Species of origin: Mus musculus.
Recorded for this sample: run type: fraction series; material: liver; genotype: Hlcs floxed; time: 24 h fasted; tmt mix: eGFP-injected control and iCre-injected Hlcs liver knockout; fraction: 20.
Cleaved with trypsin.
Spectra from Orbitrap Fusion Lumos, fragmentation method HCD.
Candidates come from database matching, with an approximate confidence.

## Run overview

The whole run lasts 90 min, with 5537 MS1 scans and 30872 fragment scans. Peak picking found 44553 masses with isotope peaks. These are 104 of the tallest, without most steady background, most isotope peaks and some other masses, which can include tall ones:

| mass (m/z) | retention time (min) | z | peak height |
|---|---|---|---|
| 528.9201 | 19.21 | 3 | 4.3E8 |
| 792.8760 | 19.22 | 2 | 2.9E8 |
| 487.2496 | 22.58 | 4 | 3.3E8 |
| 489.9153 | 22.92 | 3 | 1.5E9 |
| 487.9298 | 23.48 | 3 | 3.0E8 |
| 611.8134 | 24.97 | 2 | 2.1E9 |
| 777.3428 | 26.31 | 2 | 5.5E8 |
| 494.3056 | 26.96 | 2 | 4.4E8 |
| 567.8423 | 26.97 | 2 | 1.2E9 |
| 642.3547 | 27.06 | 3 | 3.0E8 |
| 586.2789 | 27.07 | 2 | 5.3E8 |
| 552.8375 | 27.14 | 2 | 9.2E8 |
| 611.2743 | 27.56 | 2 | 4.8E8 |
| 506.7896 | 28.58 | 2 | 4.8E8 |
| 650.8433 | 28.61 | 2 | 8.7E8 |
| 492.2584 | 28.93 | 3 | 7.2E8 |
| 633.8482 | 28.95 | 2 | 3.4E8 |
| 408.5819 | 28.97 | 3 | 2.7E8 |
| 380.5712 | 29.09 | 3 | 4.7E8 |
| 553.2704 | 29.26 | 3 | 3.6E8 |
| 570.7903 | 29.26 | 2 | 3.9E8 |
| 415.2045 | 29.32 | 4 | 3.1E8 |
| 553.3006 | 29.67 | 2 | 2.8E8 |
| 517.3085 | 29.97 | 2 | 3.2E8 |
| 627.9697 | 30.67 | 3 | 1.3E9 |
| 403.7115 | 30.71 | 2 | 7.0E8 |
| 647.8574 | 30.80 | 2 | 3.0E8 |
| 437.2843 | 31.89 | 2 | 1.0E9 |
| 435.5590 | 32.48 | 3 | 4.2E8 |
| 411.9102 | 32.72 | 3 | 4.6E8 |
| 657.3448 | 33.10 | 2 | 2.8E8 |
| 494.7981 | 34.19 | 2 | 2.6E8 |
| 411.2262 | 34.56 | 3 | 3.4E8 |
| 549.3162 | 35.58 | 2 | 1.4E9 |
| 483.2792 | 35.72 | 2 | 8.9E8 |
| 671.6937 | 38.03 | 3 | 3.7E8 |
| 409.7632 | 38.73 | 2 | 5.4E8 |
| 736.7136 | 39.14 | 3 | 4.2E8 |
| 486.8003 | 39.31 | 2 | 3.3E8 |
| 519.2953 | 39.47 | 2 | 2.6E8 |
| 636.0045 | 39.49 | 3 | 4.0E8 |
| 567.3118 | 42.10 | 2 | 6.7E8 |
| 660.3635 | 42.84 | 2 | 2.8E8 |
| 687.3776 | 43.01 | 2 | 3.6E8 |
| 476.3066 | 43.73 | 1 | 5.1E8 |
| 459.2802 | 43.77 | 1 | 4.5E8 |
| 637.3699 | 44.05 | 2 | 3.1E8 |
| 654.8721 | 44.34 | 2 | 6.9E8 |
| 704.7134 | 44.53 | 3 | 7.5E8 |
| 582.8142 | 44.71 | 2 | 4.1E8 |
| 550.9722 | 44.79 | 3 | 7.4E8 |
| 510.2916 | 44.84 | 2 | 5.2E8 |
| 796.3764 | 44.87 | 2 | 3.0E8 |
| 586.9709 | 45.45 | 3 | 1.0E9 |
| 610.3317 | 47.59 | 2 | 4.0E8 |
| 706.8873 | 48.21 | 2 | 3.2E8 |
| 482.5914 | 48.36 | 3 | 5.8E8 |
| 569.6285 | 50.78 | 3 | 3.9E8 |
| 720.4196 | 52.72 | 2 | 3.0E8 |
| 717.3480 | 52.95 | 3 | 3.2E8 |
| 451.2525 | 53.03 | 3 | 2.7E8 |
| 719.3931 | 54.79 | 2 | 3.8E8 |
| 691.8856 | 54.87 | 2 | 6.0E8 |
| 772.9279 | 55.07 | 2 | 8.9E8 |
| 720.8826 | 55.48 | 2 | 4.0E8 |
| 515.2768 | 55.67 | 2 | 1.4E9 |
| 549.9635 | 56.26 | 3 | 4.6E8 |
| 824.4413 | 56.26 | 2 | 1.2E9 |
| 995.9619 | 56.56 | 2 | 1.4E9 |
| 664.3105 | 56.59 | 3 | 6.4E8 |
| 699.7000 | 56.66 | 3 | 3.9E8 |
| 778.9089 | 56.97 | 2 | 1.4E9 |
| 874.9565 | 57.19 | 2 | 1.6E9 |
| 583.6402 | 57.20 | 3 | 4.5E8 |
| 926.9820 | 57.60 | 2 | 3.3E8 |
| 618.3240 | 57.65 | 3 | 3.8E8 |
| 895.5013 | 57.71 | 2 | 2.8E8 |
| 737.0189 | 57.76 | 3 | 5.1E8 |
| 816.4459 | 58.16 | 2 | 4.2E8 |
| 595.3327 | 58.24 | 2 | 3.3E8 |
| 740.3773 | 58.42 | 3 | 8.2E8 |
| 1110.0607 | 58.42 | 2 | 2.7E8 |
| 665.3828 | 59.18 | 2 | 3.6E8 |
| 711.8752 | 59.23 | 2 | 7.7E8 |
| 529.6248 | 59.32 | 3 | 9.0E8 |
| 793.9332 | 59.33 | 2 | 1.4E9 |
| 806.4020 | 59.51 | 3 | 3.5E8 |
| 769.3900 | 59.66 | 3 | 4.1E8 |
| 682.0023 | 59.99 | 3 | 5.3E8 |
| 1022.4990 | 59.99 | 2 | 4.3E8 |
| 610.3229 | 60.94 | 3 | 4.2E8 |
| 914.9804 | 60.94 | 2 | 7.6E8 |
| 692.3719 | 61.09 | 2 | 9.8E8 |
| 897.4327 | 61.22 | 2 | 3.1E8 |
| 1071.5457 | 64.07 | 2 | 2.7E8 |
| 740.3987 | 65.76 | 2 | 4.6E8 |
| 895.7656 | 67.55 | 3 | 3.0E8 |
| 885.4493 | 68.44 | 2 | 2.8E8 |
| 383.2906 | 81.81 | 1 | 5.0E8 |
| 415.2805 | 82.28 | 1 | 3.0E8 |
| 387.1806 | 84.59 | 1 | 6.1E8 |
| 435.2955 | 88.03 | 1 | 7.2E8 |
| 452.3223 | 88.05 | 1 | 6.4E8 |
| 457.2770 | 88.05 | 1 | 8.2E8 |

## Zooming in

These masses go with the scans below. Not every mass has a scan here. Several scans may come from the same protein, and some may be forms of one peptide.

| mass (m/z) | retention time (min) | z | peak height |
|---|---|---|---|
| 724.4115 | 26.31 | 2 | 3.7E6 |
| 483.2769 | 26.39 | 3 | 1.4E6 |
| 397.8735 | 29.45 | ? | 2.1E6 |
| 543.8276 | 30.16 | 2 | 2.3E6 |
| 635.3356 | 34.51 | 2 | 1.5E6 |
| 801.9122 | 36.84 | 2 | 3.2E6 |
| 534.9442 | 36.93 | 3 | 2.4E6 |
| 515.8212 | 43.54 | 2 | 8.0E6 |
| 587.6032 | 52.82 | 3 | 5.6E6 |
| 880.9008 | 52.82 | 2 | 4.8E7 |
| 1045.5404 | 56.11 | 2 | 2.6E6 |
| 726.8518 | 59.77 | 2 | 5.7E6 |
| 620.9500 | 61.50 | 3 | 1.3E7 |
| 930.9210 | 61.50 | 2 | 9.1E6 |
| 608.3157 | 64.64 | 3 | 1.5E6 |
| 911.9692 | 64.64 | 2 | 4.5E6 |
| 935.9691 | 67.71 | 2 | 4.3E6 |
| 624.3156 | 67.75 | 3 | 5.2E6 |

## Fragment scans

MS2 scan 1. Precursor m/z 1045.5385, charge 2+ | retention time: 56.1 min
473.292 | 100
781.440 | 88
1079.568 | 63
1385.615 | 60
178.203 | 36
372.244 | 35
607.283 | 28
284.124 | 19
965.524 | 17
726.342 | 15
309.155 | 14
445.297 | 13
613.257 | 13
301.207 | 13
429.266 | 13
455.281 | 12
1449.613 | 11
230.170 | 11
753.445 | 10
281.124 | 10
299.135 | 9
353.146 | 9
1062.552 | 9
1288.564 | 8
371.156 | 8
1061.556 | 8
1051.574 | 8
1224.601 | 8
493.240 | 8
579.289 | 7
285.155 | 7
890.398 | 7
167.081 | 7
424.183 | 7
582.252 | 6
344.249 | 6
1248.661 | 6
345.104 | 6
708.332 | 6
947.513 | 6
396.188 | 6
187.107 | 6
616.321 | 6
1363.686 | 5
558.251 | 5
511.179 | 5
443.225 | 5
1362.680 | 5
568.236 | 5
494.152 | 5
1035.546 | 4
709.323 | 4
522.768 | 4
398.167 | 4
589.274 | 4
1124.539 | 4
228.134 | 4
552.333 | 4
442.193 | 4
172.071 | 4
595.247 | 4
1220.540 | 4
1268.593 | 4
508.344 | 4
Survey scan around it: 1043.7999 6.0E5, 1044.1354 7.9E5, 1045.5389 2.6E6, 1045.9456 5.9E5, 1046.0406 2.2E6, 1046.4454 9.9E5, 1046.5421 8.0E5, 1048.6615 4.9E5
Fragment matches:
y2 +AP: 187.11
b1 +(+229.16)-A: 301.21
b2 +A: 372.24
b3 +T: 473.29
b6 +PPN: 781.44
b8 +PS: 965.52
b9 +N: 1079.57
b12 +PAD: 1362.68
b3-18: 455.28
b4-18: 552.33
b8-18: 947.51
b9-18: 1061.56
a2: 344.25
a3: 445.30
a6: 753.45
a9: 1051.57
int. GN: 172.07
int. NL: 228.13
int. NPS-18: 281.12
int. PAD: 284.12
int. GNL: 285.16
int. NPS: 299.14
int. PPN: 309.16
int. PADS: 371.16
int. PNPS: 396.19
int. NPAD: 398.17
int. PADSA: 442.19
int. PPNPS: 493.24
int. PSNPAD: 582.25
int. PPNPSN: 607.28
cleaved tag: 230.17
b9-18 isotope: 1062.55
b12 isotope: 1363.69
Sequence: (+229.16)-AATPPNPSNPADSAGNLVAP (90%)

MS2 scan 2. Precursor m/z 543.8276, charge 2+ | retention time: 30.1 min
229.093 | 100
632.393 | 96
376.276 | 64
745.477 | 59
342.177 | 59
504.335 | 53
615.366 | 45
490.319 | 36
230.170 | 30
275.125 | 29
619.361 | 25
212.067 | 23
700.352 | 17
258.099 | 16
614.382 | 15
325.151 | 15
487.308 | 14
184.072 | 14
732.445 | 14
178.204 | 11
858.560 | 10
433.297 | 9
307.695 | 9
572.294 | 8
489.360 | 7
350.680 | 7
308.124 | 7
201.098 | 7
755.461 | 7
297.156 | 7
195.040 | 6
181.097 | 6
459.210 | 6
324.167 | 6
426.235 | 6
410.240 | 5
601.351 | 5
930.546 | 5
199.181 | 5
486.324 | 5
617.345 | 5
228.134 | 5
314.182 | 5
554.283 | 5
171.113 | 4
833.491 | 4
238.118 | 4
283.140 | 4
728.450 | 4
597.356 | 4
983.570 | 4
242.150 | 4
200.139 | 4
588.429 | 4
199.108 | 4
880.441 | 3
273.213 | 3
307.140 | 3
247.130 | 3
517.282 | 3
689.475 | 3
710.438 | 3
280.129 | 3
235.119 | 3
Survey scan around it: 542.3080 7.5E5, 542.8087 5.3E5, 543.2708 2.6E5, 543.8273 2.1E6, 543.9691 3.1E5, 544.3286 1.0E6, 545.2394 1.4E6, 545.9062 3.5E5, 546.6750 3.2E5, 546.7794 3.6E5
Fragment matches:
y1 +K(+229.16): 376.28
y2 +Q: 504.34
y3 +Q: 632.39
y4 +I: 745.48
y5 +L: 858.56
b2 +NN: 229.09
b3 +L: 342.18
y2-18: 486.32
y2-17: 487.31
y3-18: 614.38
y3-17: 615.37
y4-17: 728.45
b2-17: 212.07
b3-18: 324.17
b3-17: 325.15
a2: 201.10
a3: 314.18
int. NL-28: 200.14
int. NL: 228.13
int. IQ: 242.15
cleaved tag: 230.17
Sequence: NNLIQQK(+229.16) (99%)

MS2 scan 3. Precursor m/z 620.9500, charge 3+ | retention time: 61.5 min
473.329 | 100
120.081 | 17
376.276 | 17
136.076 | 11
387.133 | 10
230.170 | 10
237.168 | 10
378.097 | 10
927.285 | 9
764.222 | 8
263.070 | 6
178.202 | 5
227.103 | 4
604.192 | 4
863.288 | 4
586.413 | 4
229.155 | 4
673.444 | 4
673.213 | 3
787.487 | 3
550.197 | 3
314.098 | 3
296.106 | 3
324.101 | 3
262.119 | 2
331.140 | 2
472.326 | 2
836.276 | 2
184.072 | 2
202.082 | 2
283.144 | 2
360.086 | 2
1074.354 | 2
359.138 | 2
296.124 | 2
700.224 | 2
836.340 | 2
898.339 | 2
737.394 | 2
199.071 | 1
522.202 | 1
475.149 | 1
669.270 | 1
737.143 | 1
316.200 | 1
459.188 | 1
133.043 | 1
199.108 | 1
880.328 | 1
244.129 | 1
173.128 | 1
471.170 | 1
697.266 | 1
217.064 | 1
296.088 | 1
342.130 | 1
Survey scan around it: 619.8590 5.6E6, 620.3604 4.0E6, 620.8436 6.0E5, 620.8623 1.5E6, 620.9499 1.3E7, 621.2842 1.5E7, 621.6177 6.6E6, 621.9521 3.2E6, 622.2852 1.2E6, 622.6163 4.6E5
Fragment matches:
y1 +K(+229.16): 376.28
y2 +P: 473.33
y2^2: 237.17
y3 +L: 586.41
y4 +S: 673.44
y5 +N: 787.49
b2 +M(+15.99)D: 263.07
b3 +D: 378.10
b4 +P: 475.15
b5 +E: 604.19
b6 +C(+57.02): 764.22
b7 +Y: 927.29
b8 +F: 1074.35
b2-64: 199.07
b3-64: 314.10
b3-18: 360.09
b6-64: 700.22
b7-64: 863.29
int. NS-18: 184.07
int. PE-28: 199.11
int. NS: 202.08
int. PE: 227.10
int. FN: 262.12
int. C(+57.02)Y-28: 296.11
int. C(+57.02)Y: 324.10
int. DPE: 342.13
int. PEC(+57.02): 387.13
int. C(+57.02)YF: 471.17
int. PEC(+57.02)Y: 550.20
int. PEC(+57.02)YF: 697.27
immonium F: 120.08
immonium C(cam): 133.04
immonium Y: 136.08
cleaved tag: 230.17
Sequence: M(+15.99)DDPEC(+57.02)YFNSLPK(+229.16) (99%)

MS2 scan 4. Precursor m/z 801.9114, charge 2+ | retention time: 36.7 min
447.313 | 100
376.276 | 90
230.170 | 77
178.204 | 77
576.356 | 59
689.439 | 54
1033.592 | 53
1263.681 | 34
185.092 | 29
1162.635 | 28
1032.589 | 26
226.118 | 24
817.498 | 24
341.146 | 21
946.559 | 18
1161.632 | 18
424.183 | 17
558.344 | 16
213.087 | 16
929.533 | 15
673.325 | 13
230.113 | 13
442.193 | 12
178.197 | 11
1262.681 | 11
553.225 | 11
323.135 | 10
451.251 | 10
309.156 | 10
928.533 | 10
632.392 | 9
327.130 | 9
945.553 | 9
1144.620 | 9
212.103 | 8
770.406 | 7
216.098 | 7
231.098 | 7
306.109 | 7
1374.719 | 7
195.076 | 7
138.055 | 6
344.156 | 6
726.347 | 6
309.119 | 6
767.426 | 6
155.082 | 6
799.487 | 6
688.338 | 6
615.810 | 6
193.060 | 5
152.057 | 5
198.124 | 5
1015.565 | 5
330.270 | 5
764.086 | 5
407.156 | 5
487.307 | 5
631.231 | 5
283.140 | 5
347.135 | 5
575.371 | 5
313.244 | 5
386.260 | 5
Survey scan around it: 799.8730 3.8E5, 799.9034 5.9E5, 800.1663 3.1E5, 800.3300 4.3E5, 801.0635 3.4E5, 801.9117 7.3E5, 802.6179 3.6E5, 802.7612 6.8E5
Fragment matches:
y1 +K(+229.16): 376.28
y2 +A: 447.31
y3 +E: 576.36
y4 +L: 689.44
y5 +Q: 817.50
y6 +Q: 945.55
y7 +S: 1032.59
y8 +E: 1161.63
y9 +T: 1262.68
b2 +DP: 213.09
b3 +Q: 341.15
b4 +T: 442.19
y3-18: 558.34
y5-18: 799.49
y6-17: 928.53
y7-17: 1015.57
b2-18: 195.08
b3-18: 323.14
b4-18: 424.18
b5-18: 553.23
a2: 185.09
int. PQ-28: 198.12
int. QT-18: 212.10
int. SQ: 216.10
int. PQ: 226.12
int. QT: 230.11
int. TE: 231.10
int. SQQ: 344.16
cleaved tag: 230.17
Sequence: DPQTESQQLEAK(+229.16) (99%)

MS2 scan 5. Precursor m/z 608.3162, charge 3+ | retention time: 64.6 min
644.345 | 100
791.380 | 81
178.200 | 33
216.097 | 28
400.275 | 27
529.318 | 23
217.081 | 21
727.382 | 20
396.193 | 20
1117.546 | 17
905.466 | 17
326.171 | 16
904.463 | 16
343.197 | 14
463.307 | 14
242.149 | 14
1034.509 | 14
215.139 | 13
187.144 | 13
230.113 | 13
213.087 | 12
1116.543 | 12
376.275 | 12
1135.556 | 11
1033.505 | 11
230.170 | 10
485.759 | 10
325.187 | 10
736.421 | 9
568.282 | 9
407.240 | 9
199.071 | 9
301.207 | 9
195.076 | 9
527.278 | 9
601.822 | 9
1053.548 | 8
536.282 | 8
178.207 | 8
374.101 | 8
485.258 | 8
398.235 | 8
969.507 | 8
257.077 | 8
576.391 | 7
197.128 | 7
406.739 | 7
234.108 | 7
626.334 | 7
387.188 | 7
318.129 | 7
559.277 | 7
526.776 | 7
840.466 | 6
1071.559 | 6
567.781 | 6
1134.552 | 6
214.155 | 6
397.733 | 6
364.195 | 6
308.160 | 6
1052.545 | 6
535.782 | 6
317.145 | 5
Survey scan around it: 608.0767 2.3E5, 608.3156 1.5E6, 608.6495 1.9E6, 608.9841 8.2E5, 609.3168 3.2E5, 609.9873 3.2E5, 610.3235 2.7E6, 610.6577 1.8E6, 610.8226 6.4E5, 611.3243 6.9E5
Fragment matches:
y2 +QS: 234.11
b1 +(+229.16)-A: 301.21
b2 +V: 400.28
b3 +E: 529.32
b4 +D: 644.35
b5 +M(+15.99): 791.38
b6 +L: 904.46
b7 +E: 1033.51
b8 +T: 1134.55
y2-18: 216.10
y2-17: 217.08
y3-18: 317.15
y3-17: 318.13
y5-17: 559.28
b4-18: 626.33
b5-64: 727.38
b6-64: 840.47
b7-64: 969.51
b8-18: 1116.54
int. TL-28: 187.14
int. TL-18: 197.13
int. LQ-28: 214.16
int. TL: 215.14
int. TQ: 230.11
int. LQ: 242.15
int. TLQ-18: 325.19
int. TLQ: 343.20
cleaved tag: 230.17
b6 isotope: 905.47
b7 isotope: 1034.51
Sequence: (+229.16)-AVEDM(+15.99)LETLQITQS (99%)

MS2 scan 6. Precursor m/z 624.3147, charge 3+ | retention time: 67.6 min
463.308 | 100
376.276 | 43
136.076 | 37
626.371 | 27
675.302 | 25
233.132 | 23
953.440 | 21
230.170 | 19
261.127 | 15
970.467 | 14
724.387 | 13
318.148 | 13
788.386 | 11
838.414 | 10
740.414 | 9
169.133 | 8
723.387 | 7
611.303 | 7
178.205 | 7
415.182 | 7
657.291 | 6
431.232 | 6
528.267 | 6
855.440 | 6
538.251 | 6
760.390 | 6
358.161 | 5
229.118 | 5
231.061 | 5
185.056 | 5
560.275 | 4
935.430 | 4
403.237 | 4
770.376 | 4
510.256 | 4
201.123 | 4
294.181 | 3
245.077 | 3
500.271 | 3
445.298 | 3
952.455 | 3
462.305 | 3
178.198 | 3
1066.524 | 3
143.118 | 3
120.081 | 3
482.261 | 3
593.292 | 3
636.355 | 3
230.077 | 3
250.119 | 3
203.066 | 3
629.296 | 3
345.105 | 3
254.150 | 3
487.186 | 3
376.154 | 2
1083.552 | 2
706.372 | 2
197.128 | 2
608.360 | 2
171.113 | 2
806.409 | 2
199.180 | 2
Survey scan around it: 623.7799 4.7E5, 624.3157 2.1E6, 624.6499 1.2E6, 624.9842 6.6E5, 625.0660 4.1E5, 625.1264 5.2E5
Fragment matches:
y1 +K(+229.16): 376.28
y2 +S: 463.31
y3 +Y: 626.37
y4 +N: 740.41
y5 +D: 855.44
y6 +D: 970.47
y7 +I: 1083.55
b2 +M(+15.99)I: 261.13
b3 +G: 318.15
b4 +L: 431.23
b5 +E: 560.28
b6 +D: 675.30
b7 +L: 788.39
y2-18: 445.30
y3-18: 608.36
y4-17: 723.39
y5-17: 838.41
y6-18: 952.46
y6-17: 953.44
y7-17: 1066.52
b2-64: 197.13
b3-64: 254.15
b6-64: 611.30
b6-18: 657.29
b7-64: 724.39
b7-18: 770.38
a2: 233.13
a4: 403.24
a7: 760.39
int. IG-28: 143.12
int. IG: 171.11
int. DL-28: 201.12
int. DD-28: 203.07
int. DL: 229.12
int. DN: 230.08
int. DD: 231.06
int. ED: 245.08
int. DDN: 345.11
int. LED: 358.16
int. GLED: 415.18
immonium Y: 136.08
cleaved tag: 230.17
Sequence: M(+15.99)IGLEDLIDDNYSK(+229.16) (99%)

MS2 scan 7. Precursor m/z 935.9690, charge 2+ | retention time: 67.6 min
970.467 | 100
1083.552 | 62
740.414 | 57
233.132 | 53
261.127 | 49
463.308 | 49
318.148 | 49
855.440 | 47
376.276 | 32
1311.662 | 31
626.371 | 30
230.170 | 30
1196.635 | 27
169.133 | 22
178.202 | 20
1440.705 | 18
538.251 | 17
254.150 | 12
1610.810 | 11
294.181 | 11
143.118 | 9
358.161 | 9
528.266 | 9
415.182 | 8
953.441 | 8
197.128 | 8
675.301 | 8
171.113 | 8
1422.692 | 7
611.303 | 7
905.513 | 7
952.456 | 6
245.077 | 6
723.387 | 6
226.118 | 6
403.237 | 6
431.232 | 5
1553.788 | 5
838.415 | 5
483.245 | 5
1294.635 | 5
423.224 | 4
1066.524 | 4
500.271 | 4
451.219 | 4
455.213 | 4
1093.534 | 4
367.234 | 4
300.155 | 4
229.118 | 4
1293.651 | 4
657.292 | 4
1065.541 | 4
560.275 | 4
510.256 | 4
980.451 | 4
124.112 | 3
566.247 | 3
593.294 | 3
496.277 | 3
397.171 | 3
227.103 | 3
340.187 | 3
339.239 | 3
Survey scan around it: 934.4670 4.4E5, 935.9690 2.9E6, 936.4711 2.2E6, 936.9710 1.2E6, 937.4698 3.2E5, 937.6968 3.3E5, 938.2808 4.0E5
Same neutral mass as scan 6, in a different charge state and at about the same time. Recurring here: that scan's b6, y1, y2, y3, y4, y5, y6 and y7.
Fragment matches:
y1 +K(+229.16): 376.28
y2 +S: 463.31
y3 +Y: 626.37
y4 +N: 740.41
y5 +D: 855.44
y6 +D: 970.47
y7 +I: 1083.55
y8 +L: 1196.64
y9 +D: 1311.66
y10 +E: 1440.71
y11 +L: 1553.79
y12 +G: 1610.81
b2 +M(+15.99)I: 261.13
b3 +G: 318.15
b4 +L: 431.23
b5 +E: 560.28
b6 +D: 675.30
y4-17: 723.39
y5-17: 838.42
y6-18: 952.46
y6-17: 953.44
y7-18: 1065.54
y7-17: 1066.52
y9-18: 1293.65
y9-17: 1294.64
y10-18: 1422.69
b2-64: 197.13
b3-64: 254.15
b4-64: 367.23
b5-64: 496.28
b6-64: 611.30
b6-18: 657.29
a2: 233.13
a4: 403.24
int. IG-28: 143.12
int. IG: 171.11
int. DL: 229.12
int. ED: 245.08
int. GLE: 300.16
int. LED: 358.16
int. GLED: 415.18
cleaved tag: 230.17
Sequence: M(+15.99)IGLEDLIDDNYSK(+229.16) (99%)

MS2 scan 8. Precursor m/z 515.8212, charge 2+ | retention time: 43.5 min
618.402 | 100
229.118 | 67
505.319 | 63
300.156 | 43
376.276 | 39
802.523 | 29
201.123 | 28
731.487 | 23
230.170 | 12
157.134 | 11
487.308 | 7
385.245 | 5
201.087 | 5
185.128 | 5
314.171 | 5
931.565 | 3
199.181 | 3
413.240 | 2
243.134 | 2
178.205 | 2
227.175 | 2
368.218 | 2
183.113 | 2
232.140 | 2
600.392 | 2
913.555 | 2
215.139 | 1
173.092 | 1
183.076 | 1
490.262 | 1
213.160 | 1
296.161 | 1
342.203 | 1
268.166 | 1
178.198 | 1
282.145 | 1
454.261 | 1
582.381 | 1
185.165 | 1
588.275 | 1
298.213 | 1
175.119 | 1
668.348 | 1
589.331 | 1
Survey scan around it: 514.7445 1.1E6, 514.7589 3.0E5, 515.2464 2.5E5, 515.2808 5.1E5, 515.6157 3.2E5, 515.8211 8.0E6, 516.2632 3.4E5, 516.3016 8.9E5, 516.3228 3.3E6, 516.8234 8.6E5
Fragment matches:
y1 +K(+229.16): 376.28
y2 +E: 505.32
y3 +L: 618.40
y4 +I: 731.49
y5 +A: 802.52
y6 +E: 931.57
b2 +VE: 229.12
b3 +A: 300.16
b4 +I: 413.24
y2-18: 487.31
y3-18: 600.39
y6-18: 913.56
b3-18: 282.15
a2: 201.12
a4: 385.25
int. AI-28: 157.13
int. EA-28: 173.09
int. EA-18: 183.08
int. AI: 185.13
int. IL-28: 199.18
int. EA: 201.09
int. LE-28: 215.14
int. IL: 227.18
int. LE: 243.13
int. EAI-18: 296.16
int. AIL: 298.21
int. EAI: 314.17
cleaved tag: 230.17
Sequence: VEAILEK(+229.16) (99%)

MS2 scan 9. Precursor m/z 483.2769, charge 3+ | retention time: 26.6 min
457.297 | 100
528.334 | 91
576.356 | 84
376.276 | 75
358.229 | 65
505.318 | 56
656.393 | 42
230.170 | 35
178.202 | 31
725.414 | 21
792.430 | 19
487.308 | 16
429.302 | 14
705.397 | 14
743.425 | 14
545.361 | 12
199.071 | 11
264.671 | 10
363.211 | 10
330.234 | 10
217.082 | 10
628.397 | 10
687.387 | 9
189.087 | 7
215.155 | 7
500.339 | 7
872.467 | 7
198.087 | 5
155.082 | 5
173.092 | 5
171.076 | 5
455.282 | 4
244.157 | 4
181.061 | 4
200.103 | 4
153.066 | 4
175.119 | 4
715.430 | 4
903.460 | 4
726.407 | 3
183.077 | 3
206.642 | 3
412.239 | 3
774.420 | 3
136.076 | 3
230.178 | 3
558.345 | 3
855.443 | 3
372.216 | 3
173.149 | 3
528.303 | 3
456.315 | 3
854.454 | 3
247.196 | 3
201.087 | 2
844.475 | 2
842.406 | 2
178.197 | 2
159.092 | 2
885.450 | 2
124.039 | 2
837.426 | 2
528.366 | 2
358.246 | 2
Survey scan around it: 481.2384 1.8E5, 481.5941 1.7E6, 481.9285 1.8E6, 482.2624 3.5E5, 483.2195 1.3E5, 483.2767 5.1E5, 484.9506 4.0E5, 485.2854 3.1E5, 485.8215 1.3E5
Fragment matches:
y1 +K(+229.16): 376.28
y2 +E: 505.32
y3 +A: 576.36
y4 +E: 705.40
y5 +S: 792.43
b1 +(+229.16)-Q: 358.23
b2 +V: 457.30
b3 +A: 528.33
b4 +Q: 656.39
b5 +S: 743.43
b6 +E: 872.47
y2-18: 487.31
y2-18^2: 244.16
y3-18: 558.35
y4-18: 687.39
y5-18: 774.42
y6-17: 903.46
b5-18: 725.41
b6-18: 854.45
b6-17: 855.44
a1: 330.23
a2: 429.30
a3: 500.34
a4: 628.40
a5: 715.43
a6: 844.48
int. EA-28: 173.09
int. EA-18: 183.08
int. SE-28: 189.09
int. SE-18: 199.07
int. AQ: 200.10
int. EA: 201.09
int. SE: 217.08
cleaved tag: 230.17
Sequence: (+229.16)-QVAQSEAEK(+229.16) (99%)

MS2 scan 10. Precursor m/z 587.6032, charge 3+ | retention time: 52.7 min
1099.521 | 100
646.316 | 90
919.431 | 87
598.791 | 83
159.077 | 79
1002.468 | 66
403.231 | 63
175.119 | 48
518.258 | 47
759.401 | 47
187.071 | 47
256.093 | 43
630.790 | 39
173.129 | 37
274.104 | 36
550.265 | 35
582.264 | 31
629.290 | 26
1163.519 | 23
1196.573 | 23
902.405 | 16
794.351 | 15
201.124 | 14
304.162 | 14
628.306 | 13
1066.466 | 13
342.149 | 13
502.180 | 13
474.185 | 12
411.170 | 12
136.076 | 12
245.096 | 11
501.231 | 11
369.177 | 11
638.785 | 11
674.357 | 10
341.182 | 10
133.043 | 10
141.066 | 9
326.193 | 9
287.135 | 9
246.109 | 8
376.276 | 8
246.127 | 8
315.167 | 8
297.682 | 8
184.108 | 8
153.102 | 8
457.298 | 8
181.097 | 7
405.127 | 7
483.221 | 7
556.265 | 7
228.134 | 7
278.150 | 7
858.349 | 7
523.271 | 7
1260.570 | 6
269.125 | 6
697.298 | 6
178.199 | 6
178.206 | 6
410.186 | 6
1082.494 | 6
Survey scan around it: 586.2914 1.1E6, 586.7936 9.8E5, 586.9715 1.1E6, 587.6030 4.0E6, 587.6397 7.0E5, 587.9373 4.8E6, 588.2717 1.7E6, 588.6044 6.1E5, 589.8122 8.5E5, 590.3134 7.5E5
Fragment matches:
y1 +R: 175.12
y2 +E: 304.16
y3 +V: 403.23
y4 +D: 518.26
y5 +Q: 646.32
y6 +L: 759.40
y7 +C(+57.02): 919.43
y8 +M(+15.99): 1066.47
y9 +P: 1163.52
y9^2: 582.26
y10 +P: 1260.57
y10^2: 630.79
b2 +DA: 187.07
b3 +S: 274.10
b5 +IN: 501.23
y2-17: 287.14
y5-18: 628.31
y5-17: 629.29
y7-17: 902.41
y8-64: 1002.47
y9-64: 1099.52
y9-64^2: 550.27
y10-64: 1196.57
y10-64^2: 598.79
b3-18: 256.09
b4-18: 369.18
b5-18: 483.22
a2: 159.08
a3: 246.11
int. SI-28: 173.13
int. SI: 201.12
int. IN: 228.13
int. PM(+15.99): 245.10
int. SIN: 315.17
int. PPM(+15.99): 342.15
int. PM(+15.99)C(+57.02): 405.13
int. PPM(+15.99)C(+57.02): 502.18
immonium C(cam): 133.04
Sequence: DASINPPM(+15.99)C(+57.02)LQDVER (98%)

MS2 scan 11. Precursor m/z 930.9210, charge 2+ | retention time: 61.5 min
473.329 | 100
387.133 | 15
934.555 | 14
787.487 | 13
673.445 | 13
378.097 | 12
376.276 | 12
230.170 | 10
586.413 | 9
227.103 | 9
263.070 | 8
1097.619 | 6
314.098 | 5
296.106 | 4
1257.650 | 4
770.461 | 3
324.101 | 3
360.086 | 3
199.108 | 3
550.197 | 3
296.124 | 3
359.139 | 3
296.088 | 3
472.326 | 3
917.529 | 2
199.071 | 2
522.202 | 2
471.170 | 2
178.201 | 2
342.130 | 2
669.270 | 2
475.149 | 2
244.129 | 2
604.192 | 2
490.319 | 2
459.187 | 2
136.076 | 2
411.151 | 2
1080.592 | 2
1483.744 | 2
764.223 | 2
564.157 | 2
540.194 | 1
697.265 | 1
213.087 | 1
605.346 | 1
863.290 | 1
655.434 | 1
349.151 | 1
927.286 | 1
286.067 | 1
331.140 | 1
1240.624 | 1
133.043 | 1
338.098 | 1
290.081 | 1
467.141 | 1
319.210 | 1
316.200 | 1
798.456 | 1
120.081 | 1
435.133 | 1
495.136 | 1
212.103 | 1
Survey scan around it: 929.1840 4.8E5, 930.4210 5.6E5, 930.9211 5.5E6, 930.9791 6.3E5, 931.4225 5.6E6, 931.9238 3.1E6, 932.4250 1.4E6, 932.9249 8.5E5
Same neutral mass as scan 3, at another charge and at about the same time. The peaks in common include scan 3's b5, b6, b7, y1, y2, y3, y4 and y5.
Fragment matches:
y1 +K(+229.16): 376.28
y2 +P: 473.33
y3 +L: 586.41
y4 +S: 673.45
y5 +N: 787.49
y6 +F: 934.56
y7 +Y: 1097.62
y8 +C(+57.02): 1257.65
y10 +PE: 1483.74
b2 +M(+15.99)D: 263.07
b3 +D: 378.10
b4 +P: 475.15
b5 +E: 604.19
b6 +C(+57.02): 764.22
b7 +Y: 927.29
y4-18: 655.43
y5-17: 770.46
y6-17: 917.53
y7-17: 1080.59
y8-17: 1240.62
b2-64: 199.07
b3-64: 314.10
b3-18: 360.09
b4-64: 411.15
b5-64: 540.19
b7-64: 863.29
int. PE-28: 199.11
int. DP: 213.09
int. PE: 227.10
int. EC(+57.02): 290.08
int. C(+57.02)Y-28: 296.11
int. C(+57.02)Y: 324.10
int. FNS-18: 331.14
int. DPE: 342.13
int. FNS: 349.15
int. PEC(+57.02): 387.13
int. C(+57.02)YF: 471.17
int. PEC(+57.02)Y: 550.20
int. PEC(+57.02)YF: 697.27
immonium F: 120.08
immonium C(cam): 133.04
immonium Y: 136.08
cleaved tag: 230.17
Sequence: M(+15.99)DDPEC(+57.02)YFNSLPK(+229.16) (99%)

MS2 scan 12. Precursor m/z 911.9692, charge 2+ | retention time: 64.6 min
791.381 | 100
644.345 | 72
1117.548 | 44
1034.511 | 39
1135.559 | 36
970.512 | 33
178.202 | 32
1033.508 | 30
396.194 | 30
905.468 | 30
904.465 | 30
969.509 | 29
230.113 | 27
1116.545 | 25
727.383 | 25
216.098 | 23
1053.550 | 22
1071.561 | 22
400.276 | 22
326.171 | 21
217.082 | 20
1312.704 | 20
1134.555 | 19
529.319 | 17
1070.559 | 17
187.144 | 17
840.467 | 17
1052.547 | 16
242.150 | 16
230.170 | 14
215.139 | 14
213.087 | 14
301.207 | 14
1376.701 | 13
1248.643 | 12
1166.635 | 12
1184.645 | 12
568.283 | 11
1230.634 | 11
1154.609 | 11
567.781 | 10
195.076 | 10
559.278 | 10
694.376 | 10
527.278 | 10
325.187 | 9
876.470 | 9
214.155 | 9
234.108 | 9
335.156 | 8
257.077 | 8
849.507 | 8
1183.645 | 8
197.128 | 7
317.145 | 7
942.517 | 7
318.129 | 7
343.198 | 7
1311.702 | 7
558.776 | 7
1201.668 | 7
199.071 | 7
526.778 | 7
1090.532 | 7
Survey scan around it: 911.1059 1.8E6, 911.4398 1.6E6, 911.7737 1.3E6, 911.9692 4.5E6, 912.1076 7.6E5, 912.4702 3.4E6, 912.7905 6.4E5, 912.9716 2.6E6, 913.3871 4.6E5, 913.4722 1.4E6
The same neutral mass as scan 5, in a different charge state and at about the same time. The peaks in common include scan 5's b2, b3, b4, b5, b6, b7, b8 and y2.
Fragment matches:
y2 +QS: 234.11
y3 +T: 335.16
b1 +(+229.16)-A: 301.21
b2 +V: 400.28
b3 +E: 529.32
b4 +D: 644.35
b5 +M(+15.99): 791.38
b6 +L: 904.47
b7 +E: 1033.51
b8 +T: 1134.56
y2-18: 216.10
y2-17: 217.08
y3-18: 317.15
y3-17: 318.13
b5-64: 727.38
b6-64: 840.47
b7-64: 969.51
b8-64: 1070.56
b8-18: 1116.55
b9-64: 1183.65
b10-64: 1311.70
a6: 876.47
int. TLQ-18: 325.19
int. TLQ: 343.20
cleaved tag: 230.17
b6 isotope: 905.47
b7-64 isotope: 970.51
b8-64 isotope: 1071.56
Sequence: (+229.16)-AVEDM(+15.99)LETLQITQS (99%)

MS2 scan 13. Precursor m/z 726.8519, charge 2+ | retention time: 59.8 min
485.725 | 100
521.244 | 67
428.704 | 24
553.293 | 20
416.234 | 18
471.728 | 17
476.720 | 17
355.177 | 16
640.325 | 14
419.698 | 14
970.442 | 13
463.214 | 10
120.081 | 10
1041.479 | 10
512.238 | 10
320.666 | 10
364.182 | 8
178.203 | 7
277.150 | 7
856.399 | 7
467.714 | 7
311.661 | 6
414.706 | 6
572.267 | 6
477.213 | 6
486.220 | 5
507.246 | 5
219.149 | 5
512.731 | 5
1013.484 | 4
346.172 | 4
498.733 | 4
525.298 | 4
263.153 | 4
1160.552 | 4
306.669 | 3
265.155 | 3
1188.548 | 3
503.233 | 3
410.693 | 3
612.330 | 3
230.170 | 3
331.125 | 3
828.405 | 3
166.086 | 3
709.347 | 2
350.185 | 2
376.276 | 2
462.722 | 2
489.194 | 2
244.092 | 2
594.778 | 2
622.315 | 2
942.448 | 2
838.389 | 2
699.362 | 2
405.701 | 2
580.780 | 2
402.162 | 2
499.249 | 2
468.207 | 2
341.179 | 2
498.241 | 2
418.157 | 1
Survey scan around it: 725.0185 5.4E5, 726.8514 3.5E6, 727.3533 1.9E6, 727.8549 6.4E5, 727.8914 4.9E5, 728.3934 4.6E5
Fragment matches:
y1 +F: 166.09
y2 +V: 265.16
b2 +(+229.16)-AD: 416.23
b3 +H: 553.29
b4 +S: 640.33
b5^2 +S: 364.18
b6 +E: 856.40
b6^2: 428.70
b7 +N: 970.44
b7^2: 485.73
b8 +A: 1041.48
b8^2: 521.24
b9 +F: 1188.55
b9^2: 594.78
b4-18: 622.32
b5-18: 709.35
b5-18^2: 355.18
b6-18: 838.39
b6-18^2: 419.70
b7-18^2: 476.72
b7-17^2: 477.21
b8-18^2: 512.24
b8-17^2: 512.73
a3: 525.30
a4: 612.33
a6: 828.41
a7: 942.45
a8: 1013.48
a9: 1160.55
int. EN: 244.09
int. SEN: 331.13
int. SENA: 402.16
int. SSEN: 418.16
immonium F: 120.08
cleaved tag: 230.17
Sequence: (+229.16)-ADHSSENAFVF (99%)

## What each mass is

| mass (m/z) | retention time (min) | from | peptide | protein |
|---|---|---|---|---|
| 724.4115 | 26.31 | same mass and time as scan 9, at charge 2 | (+229.16)-QVAQSEAEK(+229.16) | Zc3h15 |
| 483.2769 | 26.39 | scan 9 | (+229.16)-QVAQSEAEK(+229.16) | Zc3h15 |
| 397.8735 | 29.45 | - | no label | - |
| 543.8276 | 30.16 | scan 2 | NNLIQQK(+229.16) | Mbnl1 (or a close relative) |
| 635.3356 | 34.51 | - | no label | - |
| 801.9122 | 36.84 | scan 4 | DPQTESQQLEAK(+229.16) | Bag3 |
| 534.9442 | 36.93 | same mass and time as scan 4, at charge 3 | DPQTESQQLEAK(+229.16) | Bag3 |
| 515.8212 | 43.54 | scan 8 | VEAILEK(+229.16) | Bag3 |
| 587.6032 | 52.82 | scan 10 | DASINPPM(+15.99)C(+57.02)LQDVER | Ces3a |
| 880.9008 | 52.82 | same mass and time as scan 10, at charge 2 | DASINPPM(+15.99)C(+57.02)LQDVER | Ces3a |
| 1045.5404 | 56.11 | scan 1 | (+229.16)-AATPPNPSNPADSAGNLVAP | Bag3 |
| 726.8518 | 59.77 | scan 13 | (+229.16)-ADHSSENAFVF | Ces3a |
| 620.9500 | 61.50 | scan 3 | M(+15.99)DDPEC(+57.02)YFNSLPK(+229.16) | Kyat3 |
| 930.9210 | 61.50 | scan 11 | M(+15.99)DDPEC(+57.02)YFNSLPK(+229.16) | Kyat3 |
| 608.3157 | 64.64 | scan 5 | (+229.16)-AVEDM(+15.99)LETLQITQS | Emc2 |
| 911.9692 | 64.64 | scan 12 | (+229.16)-AVEDM(+15.99)LETLQITQS | Emc2 |
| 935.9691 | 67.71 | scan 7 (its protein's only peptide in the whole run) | M(+15.99)IGLEDLIDDNYSK(+229.16) | Fggy (rests on one peptide) |
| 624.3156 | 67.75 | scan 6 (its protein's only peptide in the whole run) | M(+15.99)IGLEDLIDDNYSK(+229.16) | Fggy (rests on one peptide) |

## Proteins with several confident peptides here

- Scans 1, 4 and 8: 3 peptides of BAG family molecular chaperone regulator 3 (Bag3, Q9JLV1). These scans cover residues 430-436 and 546-577 of its 577 residues.
- Scans 10 and 13: 2 peptides of Carboxylesterase 3A (Ces3a, Q63880). These scans cover residues 92-106 and 458-468 of its 571 residues.